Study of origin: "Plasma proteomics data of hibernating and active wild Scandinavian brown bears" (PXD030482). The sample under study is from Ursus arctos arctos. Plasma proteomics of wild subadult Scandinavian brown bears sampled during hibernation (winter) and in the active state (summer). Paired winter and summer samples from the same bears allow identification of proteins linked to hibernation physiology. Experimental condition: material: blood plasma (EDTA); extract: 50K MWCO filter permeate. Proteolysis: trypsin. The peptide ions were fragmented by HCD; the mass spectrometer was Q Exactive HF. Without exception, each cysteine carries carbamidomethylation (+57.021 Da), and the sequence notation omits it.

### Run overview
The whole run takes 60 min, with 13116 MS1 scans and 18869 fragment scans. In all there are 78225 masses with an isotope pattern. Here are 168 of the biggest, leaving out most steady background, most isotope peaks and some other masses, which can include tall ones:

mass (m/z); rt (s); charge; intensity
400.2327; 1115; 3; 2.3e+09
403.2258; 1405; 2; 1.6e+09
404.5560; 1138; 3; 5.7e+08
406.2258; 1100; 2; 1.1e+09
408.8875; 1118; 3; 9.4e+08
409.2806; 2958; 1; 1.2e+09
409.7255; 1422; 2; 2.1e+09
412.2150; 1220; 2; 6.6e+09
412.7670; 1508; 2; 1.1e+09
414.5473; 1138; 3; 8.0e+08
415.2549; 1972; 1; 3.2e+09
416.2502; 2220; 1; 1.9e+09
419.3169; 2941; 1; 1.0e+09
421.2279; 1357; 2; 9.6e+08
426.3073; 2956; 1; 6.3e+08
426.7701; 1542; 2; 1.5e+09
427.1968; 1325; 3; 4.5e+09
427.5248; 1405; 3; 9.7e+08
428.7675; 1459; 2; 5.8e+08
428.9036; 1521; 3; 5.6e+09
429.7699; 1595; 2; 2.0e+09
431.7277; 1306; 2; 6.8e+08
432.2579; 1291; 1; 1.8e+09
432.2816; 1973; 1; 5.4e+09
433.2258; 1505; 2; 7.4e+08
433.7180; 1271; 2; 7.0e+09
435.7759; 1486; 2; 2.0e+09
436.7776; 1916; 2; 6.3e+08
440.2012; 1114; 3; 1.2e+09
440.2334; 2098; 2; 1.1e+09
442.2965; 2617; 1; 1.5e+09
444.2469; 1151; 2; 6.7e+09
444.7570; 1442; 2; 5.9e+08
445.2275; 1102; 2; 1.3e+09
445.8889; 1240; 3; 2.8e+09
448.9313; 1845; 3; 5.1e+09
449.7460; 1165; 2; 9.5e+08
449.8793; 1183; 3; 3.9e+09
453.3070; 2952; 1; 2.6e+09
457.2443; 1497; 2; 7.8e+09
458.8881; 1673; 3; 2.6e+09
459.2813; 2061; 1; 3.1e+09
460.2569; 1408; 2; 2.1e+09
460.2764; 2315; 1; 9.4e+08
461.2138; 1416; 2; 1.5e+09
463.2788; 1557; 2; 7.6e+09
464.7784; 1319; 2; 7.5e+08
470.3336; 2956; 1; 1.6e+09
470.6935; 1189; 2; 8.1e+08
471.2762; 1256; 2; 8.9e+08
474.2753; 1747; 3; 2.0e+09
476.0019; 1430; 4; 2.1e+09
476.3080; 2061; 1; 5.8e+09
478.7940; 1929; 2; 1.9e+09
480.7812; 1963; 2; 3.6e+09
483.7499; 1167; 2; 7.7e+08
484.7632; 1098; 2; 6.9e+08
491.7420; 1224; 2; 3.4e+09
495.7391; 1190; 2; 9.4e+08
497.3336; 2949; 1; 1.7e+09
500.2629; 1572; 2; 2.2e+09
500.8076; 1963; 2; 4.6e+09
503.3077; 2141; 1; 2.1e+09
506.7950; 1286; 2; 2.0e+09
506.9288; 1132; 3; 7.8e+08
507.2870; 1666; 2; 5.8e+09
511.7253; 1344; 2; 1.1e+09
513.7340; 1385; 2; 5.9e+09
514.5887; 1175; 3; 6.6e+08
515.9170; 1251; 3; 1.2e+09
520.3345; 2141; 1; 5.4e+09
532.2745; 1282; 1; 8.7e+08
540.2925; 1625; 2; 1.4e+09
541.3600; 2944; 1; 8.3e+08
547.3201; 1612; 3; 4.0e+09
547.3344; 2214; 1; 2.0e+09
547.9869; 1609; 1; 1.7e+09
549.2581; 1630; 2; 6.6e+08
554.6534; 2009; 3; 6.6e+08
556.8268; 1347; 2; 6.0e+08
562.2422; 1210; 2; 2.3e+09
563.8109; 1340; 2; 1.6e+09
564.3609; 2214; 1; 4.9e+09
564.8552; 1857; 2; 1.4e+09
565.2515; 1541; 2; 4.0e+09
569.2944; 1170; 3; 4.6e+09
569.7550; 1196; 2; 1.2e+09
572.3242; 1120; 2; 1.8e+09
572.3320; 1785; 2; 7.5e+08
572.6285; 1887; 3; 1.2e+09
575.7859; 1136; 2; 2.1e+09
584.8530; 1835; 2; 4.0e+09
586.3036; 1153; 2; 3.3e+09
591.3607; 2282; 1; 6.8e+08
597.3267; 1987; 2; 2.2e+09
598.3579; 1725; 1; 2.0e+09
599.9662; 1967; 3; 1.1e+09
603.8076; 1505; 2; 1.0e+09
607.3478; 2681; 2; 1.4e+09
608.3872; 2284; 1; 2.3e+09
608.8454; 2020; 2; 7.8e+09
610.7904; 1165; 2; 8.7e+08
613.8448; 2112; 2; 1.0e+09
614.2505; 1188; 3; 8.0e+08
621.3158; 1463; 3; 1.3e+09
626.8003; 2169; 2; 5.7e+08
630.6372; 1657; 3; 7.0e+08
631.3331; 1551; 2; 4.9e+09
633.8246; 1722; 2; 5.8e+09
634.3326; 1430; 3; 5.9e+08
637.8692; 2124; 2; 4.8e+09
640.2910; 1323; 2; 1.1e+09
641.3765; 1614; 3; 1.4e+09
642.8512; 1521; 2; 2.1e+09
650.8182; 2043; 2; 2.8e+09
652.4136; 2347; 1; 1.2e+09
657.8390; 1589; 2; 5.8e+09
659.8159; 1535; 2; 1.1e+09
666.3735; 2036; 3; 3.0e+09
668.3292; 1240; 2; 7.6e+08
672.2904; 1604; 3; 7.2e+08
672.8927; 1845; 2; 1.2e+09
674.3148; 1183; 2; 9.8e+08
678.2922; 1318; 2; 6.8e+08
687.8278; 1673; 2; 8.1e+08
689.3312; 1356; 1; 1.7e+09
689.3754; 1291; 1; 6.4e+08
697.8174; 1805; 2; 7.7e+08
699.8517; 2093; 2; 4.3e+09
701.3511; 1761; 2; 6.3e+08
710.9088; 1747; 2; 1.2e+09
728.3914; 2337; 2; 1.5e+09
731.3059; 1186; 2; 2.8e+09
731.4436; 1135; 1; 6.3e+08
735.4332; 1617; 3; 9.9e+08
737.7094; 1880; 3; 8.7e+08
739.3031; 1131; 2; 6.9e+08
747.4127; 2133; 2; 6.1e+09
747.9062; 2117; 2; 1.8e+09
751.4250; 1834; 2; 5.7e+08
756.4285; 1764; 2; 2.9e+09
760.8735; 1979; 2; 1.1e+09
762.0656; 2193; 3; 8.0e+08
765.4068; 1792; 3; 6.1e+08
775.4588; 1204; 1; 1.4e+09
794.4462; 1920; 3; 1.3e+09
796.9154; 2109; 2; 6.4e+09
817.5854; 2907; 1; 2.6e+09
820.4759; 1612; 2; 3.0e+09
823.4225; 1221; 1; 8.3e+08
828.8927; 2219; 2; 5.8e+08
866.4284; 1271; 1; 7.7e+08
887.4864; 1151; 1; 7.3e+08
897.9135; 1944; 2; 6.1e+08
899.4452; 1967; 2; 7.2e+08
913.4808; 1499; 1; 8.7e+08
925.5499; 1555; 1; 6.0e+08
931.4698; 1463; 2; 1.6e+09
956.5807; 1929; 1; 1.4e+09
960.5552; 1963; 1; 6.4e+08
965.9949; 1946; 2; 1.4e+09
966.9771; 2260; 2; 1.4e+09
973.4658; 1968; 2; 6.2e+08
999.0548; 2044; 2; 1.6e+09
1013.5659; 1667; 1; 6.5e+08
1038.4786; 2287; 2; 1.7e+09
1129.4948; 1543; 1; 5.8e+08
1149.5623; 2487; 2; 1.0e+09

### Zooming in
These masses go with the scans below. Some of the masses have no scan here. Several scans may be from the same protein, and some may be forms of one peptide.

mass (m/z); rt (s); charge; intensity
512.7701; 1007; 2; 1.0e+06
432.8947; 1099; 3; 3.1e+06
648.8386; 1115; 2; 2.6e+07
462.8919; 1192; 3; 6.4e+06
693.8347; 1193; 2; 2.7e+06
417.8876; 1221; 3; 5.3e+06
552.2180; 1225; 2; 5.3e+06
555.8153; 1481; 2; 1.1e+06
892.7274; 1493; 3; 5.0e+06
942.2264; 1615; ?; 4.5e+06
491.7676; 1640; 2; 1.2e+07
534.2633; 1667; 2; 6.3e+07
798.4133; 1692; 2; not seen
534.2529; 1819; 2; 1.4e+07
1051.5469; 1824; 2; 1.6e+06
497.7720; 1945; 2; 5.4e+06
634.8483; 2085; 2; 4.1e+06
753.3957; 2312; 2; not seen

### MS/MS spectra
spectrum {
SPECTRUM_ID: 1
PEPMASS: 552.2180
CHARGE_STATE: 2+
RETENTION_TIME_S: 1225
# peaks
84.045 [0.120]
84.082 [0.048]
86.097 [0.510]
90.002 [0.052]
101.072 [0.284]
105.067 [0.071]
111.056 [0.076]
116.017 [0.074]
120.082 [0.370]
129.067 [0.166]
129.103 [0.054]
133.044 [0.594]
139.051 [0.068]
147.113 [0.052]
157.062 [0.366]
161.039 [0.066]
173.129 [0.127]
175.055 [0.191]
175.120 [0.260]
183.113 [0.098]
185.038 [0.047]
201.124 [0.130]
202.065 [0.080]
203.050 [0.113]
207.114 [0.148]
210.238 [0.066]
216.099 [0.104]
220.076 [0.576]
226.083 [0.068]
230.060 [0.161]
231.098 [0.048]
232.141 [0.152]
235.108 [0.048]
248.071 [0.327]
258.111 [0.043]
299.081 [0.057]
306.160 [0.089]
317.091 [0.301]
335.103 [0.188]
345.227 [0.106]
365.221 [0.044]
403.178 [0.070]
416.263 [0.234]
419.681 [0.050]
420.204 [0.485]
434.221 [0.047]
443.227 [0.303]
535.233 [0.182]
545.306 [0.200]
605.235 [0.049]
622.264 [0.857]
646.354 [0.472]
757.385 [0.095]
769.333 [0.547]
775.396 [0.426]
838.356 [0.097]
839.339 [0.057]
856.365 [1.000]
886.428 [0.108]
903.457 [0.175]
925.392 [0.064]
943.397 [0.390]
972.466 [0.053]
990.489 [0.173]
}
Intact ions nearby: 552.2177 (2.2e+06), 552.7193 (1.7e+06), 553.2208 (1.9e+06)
Potential peptides:
- CSSFSDNMR (99%)
Peaks accounted for:
175.120: y1
306.160: y2
420.204: y3
535.233: y4
622.264: y5
769.333: y6
856.365: y7
943.397: y8
248.071: b2
335.103: b3
403.178: y3-NH3
605.235: y5-NH3
838.356: y7-H2O
839.339: y7-NH3
419.681: y7-H2O^2+
925.392: y8-H2O
230.060: b2-H2O
317.091: b3-H2O
133.044: a1
220.076: a2
207.114: int. SF-CO
235.108: int. SF
120.082: immonium F

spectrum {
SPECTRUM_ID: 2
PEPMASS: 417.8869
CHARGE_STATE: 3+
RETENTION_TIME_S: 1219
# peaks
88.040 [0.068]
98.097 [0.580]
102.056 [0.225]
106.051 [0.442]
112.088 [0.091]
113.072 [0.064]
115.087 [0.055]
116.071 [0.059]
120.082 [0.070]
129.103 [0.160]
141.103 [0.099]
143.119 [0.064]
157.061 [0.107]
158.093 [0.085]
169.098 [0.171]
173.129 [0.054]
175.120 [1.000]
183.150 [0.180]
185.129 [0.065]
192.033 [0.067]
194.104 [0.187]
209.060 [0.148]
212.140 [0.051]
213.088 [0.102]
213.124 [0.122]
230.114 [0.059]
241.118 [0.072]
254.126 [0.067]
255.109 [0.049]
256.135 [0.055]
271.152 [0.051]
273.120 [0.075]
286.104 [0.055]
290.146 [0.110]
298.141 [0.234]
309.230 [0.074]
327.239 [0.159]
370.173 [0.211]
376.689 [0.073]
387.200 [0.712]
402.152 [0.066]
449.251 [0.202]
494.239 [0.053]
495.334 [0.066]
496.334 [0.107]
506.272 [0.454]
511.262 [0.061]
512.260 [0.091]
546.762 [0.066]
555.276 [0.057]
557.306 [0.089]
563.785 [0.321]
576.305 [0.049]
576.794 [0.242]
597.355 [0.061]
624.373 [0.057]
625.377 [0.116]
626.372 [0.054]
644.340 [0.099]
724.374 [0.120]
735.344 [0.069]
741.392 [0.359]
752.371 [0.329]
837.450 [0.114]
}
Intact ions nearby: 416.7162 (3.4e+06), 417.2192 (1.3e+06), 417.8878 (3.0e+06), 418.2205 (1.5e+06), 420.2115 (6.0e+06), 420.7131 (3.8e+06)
Potential peptides:
- EAPGRSPQGPQK (85%)
Peaks accounted for:
557.306: y5
741.392: y7
449.251: y8^2+
298.141: b3
511.262: b5
256.135: b5^2+
129.103: y1-H2O
494.239: b5-NH3
102.056: a1
112.088: immonium R-NH3

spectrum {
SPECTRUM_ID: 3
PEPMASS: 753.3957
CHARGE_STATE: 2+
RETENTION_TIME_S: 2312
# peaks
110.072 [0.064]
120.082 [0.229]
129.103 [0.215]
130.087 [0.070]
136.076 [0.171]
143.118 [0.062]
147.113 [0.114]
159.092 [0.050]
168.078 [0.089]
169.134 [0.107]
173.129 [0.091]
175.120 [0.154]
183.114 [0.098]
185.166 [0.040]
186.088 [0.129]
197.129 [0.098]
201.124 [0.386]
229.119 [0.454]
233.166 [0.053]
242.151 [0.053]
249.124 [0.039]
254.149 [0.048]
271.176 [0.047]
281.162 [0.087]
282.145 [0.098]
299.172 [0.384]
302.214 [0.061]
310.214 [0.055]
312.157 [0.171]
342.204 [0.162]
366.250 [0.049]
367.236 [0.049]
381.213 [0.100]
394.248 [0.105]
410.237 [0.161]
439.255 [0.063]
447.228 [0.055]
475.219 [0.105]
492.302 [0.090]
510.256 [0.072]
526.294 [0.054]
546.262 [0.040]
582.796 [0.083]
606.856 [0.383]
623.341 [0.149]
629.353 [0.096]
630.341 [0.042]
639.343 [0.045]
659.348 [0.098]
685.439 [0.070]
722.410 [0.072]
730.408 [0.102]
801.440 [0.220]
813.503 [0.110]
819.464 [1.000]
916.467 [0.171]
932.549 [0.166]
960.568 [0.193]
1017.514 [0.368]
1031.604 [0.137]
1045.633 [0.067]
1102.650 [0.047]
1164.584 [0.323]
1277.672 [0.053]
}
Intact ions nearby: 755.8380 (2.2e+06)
Potential peptides:
- DLLFTDATHGFLR (99%)
Peaks accounted for:
175.120: y1
629.353: y5
730.408: y6
801.440: y7
916.467: y8
1017.514: y9
1164.584: y10
582.796: y10^2+
1277.672: y11
639.343: y11^2+
229.119: b2
342.204: b3
271.176: y2-NH3
201.124: a2
110.072: immonium H
120.082: immonium F

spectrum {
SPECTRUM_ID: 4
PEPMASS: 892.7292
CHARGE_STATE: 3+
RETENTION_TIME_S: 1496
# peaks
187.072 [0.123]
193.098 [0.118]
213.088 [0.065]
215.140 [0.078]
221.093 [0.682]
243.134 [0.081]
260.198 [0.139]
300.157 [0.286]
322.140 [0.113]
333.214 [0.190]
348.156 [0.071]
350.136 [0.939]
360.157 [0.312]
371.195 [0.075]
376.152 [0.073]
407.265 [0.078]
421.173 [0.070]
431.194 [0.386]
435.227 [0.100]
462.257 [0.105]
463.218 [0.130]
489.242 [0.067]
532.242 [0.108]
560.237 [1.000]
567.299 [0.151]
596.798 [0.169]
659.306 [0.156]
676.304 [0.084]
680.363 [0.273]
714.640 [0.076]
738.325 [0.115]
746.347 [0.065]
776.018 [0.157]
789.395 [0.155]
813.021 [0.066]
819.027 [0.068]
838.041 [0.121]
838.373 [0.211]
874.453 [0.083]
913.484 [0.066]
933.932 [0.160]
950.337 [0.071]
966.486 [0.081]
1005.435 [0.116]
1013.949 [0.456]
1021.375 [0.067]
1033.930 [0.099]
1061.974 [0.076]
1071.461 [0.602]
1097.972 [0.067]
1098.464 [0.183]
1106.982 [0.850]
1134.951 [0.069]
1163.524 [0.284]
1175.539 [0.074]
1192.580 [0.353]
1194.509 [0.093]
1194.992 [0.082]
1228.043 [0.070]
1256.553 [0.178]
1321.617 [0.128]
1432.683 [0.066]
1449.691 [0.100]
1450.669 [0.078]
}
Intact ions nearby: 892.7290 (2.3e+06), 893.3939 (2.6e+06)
Potential peptides: not identified

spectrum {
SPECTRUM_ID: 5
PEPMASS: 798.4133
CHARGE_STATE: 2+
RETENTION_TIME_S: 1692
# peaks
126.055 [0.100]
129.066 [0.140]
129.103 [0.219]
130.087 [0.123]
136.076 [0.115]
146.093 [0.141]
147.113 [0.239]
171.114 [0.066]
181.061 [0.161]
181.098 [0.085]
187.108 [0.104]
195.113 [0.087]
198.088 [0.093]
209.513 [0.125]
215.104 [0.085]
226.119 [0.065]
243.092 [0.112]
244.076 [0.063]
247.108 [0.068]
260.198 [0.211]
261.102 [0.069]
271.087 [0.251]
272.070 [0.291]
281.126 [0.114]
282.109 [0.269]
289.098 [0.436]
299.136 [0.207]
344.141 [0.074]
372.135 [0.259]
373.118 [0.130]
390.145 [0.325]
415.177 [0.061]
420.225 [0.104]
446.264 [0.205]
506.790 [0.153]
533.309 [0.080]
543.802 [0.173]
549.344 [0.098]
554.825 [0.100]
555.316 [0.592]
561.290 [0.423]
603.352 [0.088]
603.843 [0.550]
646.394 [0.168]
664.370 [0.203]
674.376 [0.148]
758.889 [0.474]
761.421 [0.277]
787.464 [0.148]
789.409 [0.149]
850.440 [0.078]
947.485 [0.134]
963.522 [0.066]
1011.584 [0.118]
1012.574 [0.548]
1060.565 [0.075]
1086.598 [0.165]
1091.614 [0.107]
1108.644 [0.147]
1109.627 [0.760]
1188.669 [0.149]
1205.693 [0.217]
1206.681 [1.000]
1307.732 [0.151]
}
Potential peptides: unknown

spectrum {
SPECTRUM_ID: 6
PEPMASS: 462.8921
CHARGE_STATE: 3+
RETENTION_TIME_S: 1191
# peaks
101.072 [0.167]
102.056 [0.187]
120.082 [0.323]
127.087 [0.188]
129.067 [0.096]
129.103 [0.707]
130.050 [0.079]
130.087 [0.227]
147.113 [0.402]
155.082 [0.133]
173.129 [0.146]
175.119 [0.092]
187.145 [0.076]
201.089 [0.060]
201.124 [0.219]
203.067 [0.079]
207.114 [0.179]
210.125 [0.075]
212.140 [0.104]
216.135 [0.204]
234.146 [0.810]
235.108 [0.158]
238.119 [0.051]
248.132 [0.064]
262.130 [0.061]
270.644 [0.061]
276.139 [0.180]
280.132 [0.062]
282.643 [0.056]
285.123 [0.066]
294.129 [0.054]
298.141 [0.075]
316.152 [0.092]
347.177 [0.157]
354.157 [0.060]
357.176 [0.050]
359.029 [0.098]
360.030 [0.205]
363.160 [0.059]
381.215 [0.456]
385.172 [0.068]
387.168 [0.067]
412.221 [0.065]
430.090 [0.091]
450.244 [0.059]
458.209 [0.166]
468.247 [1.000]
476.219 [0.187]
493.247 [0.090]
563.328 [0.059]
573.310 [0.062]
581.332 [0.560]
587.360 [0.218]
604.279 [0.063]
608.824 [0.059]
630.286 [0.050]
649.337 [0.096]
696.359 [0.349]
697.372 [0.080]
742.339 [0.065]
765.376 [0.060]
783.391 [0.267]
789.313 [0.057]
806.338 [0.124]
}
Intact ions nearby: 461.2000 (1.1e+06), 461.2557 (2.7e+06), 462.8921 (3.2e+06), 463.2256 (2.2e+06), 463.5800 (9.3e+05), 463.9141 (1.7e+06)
Potential peptides:
- M(ox)KAEQSDLSFSK (99%)
Peaks accounted for:
147.113: y1
234.146: y2
381.215: y3
468.247: y4
581.332: y5
696.359: y6
783.391: y7
276.139: b2
347.177: b3
476.219: b4
604.279: b5
806.338: b7
129.103: y1-H2O
130.087: y1-NH3
216.135: y2-H2O
765.376: y7-H2O
212.140: b2-CH4SO
412.221: b4-CH4SO
458.209: b4-H2O
294.129: b5-NH3^2+
742.339: b7-CH4SO
789.313: b7-NH3
173.129: int. LS-CO
201.089: int. AE
201.124: int. LS
203.067: int. SD
207.114: int. SF-CO
235.108: int. SF
298.141: int. SDL-H2O
316.152: int. SDL
101.072: immonium Q
102.056: immonium E
120.082: immonium F

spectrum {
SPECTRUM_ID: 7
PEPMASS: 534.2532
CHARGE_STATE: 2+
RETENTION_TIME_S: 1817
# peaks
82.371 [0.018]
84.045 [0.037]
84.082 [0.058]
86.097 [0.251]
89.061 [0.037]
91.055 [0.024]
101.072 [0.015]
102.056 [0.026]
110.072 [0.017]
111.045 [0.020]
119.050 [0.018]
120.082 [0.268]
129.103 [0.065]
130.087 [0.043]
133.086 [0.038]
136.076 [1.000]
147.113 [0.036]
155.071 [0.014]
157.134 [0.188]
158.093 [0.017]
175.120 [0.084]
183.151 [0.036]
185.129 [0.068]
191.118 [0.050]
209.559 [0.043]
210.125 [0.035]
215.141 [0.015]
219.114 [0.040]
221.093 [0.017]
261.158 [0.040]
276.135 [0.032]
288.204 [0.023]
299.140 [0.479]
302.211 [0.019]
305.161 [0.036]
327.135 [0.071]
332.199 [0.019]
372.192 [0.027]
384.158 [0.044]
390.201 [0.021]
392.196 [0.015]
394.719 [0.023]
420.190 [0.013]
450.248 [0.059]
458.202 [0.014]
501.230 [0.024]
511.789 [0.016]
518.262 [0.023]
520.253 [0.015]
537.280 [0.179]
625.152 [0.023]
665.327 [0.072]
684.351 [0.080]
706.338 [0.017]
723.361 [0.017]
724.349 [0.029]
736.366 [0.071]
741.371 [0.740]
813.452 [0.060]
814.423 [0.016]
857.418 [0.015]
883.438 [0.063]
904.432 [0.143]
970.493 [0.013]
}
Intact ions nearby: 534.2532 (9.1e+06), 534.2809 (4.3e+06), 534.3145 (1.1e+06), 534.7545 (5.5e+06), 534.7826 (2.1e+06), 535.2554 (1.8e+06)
Potential peptides:
- YYGFSGAFR (99%)
Peaks accounted for:
175.120: y1
450.248: y4
537.280: y5
684.351: y6
741.371: y7
904.432: y8
327.135: b2
384.158: b3
158.093: y1-NH3
305.161: y2-NH3
520.253: y5-NH3
723.361: y7-H2O
724.349: y7-NH3
299.140: a2
191.118: int. AF-CO
219.114: int. AF
221.093: int. YG
276.135: int. GAF
120.082: immonium F
136.076: immonium Y
Probably mixed in: ALFAFQENK, charge 2, m/z 534.28; its peaks: y1 147.113, b2 185.129, y2 261.158, b3 332.199, y3 390.201, y4 518.262, y5 665.327, y6 736.366, y7 883.438

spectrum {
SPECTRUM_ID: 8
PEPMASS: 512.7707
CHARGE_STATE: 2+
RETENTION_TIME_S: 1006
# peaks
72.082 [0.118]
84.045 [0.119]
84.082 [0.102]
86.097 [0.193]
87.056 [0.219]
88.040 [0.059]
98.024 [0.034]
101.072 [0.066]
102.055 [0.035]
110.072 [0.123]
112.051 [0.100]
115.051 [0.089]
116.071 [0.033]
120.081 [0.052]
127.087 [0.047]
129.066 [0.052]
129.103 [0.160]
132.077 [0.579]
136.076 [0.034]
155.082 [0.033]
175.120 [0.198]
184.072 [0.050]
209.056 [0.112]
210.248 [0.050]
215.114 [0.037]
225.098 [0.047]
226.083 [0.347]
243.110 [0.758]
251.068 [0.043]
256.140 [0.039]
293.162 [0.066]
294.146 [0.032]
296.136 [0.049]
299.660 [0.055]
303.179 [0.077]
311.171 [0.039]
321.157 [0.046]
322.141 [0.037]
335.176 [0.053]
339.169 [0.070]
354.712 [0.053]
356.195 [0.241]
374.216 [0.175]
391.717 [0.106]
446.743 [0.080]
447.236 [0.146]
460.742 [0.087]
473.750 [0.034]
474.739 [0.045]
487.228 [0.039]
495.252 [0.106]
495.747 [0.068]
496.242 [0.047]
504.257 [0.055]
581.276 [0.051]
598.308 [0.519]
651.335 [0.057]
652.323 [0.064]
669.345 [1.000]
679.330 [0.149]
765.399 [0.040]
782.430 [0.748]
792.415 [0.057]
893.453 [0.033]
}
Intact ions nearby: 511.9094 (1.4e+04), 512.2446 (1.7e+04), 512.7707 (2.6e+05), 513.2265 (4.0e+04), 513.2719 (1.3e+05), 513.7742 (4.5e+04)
Potential peptides:
- NQLASHAQR (99%)
Peaks accounted for:
175.120: y1
303.179: y2
374.216: y3
256.140: y4^2+
598.308: y5
299.660: y5^2+
669.345: y6
335.176: y6^2+
782.430: y7
391.717: y7^2+
243.110: b2
356.195: b3
581.276: y5-NH3
651.335: y6-H2O
652.323: y6-NH3
765.399: y7-NH3
446.743: y8-H2O^2+
447.236: y8-NH3^2+
225.098: b2-H2O
226.083: b2-NH3
339.169: b3-NH3
87.056: a1
215.114: a2
504.257: precursor-NH3^2+
296.136: int. ASH
84.045: immonium Q-NH3
86.097: immonium L/I
101.072: immonium Q
110.072: immonium H

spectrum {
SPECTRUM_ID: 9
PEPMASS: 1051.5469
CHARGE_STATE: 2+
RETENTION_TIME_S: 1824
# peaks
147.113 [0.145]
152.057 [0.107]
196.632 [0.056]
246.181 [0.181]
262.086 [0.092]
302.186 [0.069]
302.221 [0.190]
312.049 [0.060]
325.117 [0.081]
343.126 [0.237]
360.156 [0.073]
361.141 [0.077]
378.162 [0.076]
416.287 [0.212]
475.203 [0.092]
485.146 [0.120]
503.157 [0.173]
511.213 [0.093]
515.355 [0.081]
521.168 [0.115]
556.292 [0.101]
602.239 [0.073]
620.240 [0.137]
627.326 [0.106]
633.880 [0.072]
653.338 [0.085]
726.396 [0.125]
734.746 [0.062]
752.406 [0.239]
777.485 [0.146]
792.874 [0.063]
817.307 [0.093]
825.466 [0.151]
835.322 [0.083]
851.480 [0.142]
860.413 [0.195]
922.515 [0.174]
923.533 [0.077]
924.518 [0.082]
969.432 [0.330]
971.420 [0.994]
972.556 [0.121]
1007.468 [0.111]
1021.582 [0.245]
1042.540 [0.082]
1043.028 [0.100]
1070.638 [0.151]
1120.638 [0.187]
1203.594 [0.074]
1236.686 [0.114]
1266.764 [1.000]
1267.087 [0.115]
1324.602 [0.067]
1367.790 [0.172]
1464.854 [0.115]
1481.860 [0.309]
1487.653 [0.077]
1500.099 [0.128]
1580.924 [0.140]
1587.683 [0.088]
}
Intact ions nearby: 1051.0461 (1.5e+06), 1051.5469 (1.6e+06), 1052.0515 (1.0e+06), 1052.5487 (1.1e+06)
Potential peptides:
- DGSTCVNTPVVGHYVVAVVK picked at isotope +1 (99%)
Peaks accounted for:
147.113: y1
246.181: y2
416.287: y4
515.355: y5
777.485: y7
1070.638: y10
1266.764: y12
633.880: y12^2+
1367.790: y13
1481.860: y14
1580.924: y15
361.141: b4
521.168: b5
620.240: b6
835.322: b8
1324.602: b13
1487.653: b14
343.126: b4-H2O
503.157: b5-H2O
817.307: b8-H2O
1042.540: precursor-NH3^2+
262.086: int. TC
653.338: int. PVVGHY

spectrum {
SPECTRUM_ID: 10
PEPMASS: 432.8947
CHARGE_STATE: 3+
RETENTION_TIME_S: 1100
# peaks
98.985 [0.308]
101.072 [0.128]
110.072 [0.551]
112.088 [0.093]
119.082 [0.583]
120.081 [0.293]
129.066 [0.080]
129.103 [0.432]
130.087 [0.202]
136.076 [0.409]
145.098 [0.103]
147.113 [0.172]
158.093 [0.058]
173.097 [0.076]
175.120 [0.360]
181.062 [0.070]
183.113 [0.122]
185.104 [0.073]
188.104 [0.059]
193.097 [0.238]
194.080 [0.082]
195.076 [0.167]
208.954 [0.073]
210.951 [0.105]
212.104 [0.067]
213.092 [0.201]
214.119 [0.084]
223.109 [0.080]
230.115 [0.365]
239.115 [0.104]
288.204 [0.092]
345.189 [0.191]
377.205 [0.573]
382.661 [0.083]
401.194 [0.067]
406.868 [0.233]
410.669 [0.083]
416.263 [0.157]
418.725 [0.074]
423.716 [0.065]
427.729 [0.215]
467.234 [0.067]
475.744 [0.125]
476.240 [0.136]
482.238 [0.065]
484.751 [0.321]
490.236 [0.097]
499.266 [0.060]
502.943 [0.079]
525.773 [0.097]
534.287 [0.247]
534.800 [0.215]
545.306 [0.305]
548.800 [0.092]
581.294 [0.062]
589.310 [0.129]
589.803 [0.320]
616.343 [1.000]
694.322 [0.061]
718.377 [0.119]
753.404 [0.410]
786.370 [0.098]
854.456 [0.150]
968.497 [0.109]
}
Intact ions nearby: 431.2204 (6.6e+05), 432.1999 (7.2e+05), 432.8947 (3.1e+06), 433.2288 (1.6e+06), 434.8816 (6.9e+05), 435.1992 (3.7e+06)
Potential peptides:
- TQVNTHAEQLR (99%)
Peaks accounted for:
175.120: y1
288.204: y2
416.263: y3
545.306: y4
616.343: y5
753.404: y6
377.205: y6^2+
854.456: y7
427.729: y7^2+
968.497: y8
484.751: y8^2+
534.287: y9^2+
230.115: b2
158.093: y1-NH3
418.725: y7-H2O^2+
475.744: y8-H2O^2+
476.240: y8-NH3^2+
525.773: y9-NH3^2+
589.310: y10-H2O^2+
589.803: y10-NH3^2+
212.104: b2-H2O
214.119: int. VN
239.115: int. TH
101.072: immonium Q
110.072: immonium H
112.088: immonium R-NH3

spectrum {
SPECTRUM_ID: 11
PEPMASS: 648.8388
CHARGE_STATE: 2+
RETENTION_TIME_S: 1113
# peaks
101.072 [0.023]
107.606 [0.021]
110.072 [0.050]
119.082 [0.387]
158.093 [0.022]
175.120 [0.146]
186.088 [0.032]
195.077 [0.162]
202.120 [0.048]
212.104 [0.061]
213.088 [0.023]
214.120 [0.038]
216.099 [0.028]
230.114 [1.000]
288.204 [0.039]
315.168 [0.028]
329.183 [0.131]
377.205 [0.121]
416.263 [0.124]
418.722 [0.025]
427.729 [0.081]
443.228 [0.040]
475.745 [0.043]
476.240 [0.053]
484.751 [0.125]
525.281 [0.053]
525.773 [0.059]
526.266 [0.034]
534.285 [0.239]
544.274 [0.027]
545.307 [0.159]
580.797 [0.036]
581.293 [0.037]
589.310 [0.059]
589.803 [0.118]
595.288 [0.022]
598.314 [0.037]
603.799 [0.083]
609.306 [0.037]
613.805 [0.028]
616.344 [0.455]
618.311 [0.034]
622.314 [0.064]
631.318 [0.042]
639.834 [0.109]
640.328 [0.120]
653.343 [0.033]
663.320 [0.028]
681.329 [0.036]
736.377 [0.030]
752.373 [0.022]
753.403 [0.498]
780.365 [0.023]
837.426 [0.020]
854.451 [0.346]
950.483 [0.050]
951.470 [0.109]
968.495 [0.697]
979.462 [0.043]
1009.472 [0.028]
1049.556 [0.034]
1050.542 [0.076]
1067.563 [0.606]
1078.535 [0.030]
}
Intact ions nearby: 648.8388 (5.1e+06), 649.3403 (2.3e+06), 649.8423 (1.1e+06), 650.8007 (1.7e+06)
Same neutral mass as scan 10, in a different charge state and at about the same time. Shared peaks include that scan's y5, y6, y6^2+, y7, y7^2+, y8, y8^2+ and y9^2+.
Potential peptides:
- TQVNTHAEQLR (99%)
Peaks accounted for:
175.120: y1
288.204: y2
416.263: y3
545.307: y4
616.344: y5
753.403: y6
377.205: y6^2+
854.451: y7
427.729: y7^2+
968.495: y8
484.751: y8^2+
1067.563: y9
534.285: y9^2+
598.314: y10^2+
230.114: b2
329.183: b3
443.228: b4
544.274: b5
681.329: b6
752.373: b7
1009.472: b9
158.093: y1-NH3
736.377: y6-NH3
837.426: y7-NH3
418.722: y7-H2O^2+
950.483: y8-H2O
951.470: y8-NH3
475.745: y8-H2O^2+
476.240: y8-NH3^2+
1049.556: y9-H2O
1050.542: y9-NH3
525.281: y9-H2O^2+
525.773: y9-NH3^2+
589.310: y10-H2O^2+
589.803: y10-NH3^2+
212.104: b2-H2O
213.088: b2-NH3
526.266: b5-H2O
663.320: b6-H2O
202.120: a2
653.343: a6
639.834: precursor-H2O^2+
640.328: precursor-NH3^2+
214.120: int. VN
216.099: int. NT
315.168: int. VNT
101.072: immonium Q
110.072: immonium H

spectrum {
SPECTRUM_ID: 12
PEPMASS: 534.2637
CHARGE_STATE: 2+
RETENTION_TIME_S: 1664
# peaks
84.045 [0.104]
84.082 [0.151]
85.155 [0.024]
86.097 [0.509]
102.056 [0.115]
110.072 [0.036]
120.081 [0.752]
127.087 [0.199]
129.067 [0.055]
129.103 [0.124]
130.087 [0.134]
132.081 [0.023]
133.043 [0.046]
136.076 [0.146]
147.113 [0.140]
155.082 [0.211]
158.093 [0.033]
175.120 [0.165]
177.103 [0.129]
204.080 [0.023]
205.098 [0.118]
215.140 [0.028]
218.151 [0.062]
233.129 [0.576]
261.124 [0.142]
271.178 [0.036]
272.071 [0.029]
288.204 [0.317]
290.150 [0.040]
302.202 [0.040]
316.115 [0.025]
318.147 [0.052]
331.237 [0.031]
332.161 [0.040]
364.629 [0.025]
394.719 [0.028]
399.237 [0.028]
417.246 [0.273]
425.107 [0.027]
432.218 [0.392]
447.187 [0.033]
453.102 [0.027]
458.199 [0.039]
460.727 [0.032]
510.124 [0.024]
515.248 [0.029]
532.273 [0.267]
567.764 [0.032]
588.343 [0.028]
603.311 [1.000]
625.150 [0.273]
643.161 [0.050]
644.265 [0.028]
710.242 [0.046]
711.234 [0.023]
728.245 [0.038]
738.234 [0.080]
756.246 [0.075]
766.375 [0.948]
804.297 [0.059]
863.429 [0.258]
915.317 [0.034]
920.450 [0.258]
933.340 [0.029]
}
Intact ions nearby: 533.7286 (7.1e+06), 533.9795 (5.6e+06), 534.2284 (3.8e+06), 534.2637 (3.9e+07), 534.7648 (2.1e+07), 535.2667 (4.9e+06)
Potential peptides:
- FGPYADELR (99%)
Peaks accounted for:
175.120: y1
288.204: y2
417.246: y3
532.273: y4
603.311: y5
766.375: y6
863.429: y7
432.218: y7^2+
920.450: y8
460.727: y8^2+
205.098: b2
158.093: y1-NH3
271.178: y2-NH3
399.237: y3-H2O
515.248: y4-NH3
177.103: a2
127.087: int. GP-CO
155.082: int. GP
233.129: int. PY-CO
261.124: int. PY
316.115: int. ADE
318.147: int. GPY
332.161: int. PYA
447.187: int. PYAD
84.045: immonium E-H2O
86.097: immonium L/I
102.056: immonium E
120.081: immonium F
136.076: immonium Y

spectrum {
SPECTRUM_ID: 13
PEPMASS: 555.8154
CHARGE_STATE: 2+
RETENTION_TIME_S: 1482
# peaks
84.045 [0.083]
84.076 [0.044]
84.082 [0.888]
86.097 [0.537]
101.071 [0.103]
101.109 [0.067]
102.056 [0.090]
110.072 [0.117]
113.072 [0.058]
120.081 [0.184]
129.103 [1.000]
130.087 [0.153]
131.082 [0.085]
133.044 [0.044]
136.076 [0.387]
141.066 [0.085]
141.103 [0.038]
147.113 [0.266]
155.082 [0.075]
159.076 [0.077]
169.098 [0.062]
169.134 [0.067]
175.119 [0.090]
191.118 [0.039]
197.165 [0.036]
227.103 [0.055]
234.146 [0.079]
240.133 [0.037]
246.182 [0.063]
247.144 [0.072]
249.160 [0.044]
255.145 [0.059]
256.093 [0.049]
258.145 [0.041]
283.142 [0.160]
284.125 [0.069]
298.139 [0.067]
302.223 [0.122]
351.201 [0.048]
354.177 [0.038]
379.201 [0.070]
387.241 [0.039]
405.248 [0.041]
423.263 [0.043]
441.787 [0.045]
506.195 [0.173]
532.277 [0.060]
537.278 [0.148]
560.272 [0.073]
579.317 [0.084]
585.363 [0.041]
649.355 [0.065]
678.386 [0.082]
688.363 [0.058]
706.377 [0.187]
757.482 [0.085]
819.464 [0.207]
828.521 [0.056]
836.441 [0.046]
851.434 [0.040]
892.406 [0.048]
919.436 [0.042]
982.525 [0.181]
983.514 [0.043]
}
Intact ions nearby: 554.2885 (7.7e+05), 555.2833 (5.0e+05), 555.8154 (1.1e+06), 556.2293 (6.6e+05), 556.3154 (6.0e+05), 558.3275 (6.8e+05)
Potential peptides:
- KYLGPEYLK (99%)
Peaks accounted for:
147.113: y1
423.263: y3
649.355: y5
706.377: y6
819.464: y7
982.525: y8
405.248: b3
688.363: b6
851.434: b7
129.103: y1-H2O
130.087: y1-NH3
387.241: b3-H2O
101.109: a1
284.125: int. GPE
84.045: immonium E-H2O
84.082: immonium K-NH3
86.097: immonium L/I
102.056: immonium E
136.076: immonium Y

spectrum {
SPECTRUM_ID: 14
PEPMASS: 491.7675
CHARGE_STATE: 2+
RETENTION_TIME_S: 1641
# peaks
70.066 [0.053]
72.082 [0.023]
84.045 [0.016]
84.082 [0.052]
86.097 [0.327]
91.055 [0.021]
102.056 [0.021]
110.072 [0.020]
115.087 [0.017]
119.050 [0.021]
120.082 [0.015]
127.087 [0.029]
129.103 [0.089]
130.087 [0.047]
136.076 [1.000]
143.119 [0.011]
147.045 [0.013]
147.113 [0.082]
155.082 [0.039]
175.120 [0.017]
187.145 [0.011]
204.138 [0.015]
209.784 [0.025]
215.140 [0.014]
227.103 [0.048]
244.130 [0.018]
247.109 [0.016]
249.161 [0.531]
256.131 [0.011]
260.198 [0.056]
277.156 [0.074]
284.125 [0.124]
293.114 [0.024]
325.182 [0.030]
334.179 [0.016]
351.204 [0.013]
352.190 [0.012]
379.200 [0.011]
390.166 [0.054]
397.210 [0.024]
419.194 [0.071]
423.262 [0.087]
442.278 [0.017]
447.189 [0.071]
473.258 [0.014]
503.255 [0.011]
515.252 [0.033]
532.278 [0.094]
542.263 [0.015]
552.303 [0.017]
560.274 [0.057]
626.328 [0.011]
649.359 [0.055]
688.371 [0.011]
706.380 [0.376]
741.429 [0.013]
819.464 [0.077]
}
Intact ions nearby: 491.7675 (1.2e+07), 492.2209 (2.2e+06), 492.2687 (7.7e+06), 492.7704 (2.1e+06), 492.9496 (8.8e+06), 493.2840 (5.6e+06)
Against scan 13, the neutral mass is about 128.10 Da lighter. Shared peaks include scan 13's y1, y3, y5, y6 and y7. Shifted by that mass: that scan's b3 to 277.156 (b2 here), b6 to 560.274 (b5 here).
Potential peptides:
- YLGPEYLK (99%)
Peaks accounted for:
147.113: y1
260.198: y2
423.262: y3
552.303: y4
649.359: y5
325.182: y5^2+
706.380: y6
819.464: y7
277.156: b2
334.179: b3
560.274: b5
129.103: y1-H2O
130.087: y1-NH3
688.371: y6-H2O
542.263: b5-H2O
249.161: a2
532.278: a5
127.087: int. GP-CO
155.082: int. GP
227.103: int. PE
284.125: int. GPE
293.114: int. EY
390.166: int. PEY
397.210: int. LGPE
447.189: int. GPEY
503.255: int. PEYL
70.066: immonium P
84.045: immonium E-H2O
84.082: immonium K-NH3
86.097: immonium L/I
102.056: immonium E
136.076: immonium Y

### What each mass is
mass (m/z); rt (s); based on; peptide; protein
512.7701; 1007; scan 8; NQLASHAQR; APOA1
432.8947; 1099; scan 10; TQVNTHAEQLR; APOA1
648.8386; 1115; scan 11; TQVNTHAEQLR; APOA1
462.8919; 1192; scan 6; M(ox)KAEQSDLSFSK; B2M
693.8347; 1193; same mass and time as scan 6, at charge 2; M(ox)KAEQSDLSFSK; B2M
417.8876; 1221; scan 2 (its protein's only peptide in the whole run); EAPGRSPQGPQK; SHARPIN (rests on one peptide)
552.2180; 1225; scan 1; CSSFSDNMR; Inhibitor of carbonic anhydrase isoform X1 (A0A384DI55)
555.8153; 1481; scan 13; KYLGPEYLK; Inhibitor of carbonic anhydrase isoform X1 (A0A384DI55)
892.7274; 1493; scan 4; unlabelled; -
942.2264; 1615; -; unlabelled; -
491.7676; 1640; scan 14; YLGPEYLK; Inhibitor of carbonic anhydrase isoform X1 (A0A384DI55)
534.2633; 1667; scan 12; FGPYADELR; APOA1
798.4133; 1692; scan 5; unlabelled; -
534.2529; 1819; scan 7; YYGFSGAFR; Inhibitor of carbonic anhydrase isoform X1 (A0A384DI55)
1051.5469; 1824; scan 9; DGSTCVNTPVVGHYVVAVVK picked at isotope +1; Inhibitor of carbonic anhydrase isoform X1 (A0A384DI55)
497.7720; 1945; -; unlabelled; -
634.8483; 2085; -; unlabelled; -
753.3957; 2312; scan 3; DLLFTDATHGFLR; Inhibitor of carbonic anhydrase isoform X1 (A0A384DI55)

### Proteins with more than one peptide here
- Scans 1, 3, 7, 9, 13 and 14: 6 peptides of Inhibitor of carbonic anhydrase isoform X1 (LOC103678998, A0A384DI55, Ursus maritimus). These scans cover residues 38-46, 315-327, 433-452, 535-543 and 669-677 of its 699 residues.
- Scans 8, 10, 11 and 12: 3 peptides of Apolipoprotein A-I (APOA1, A0A452T8S8, Ursus maritimus). These scans cover residues 168-196 of its 272 residues.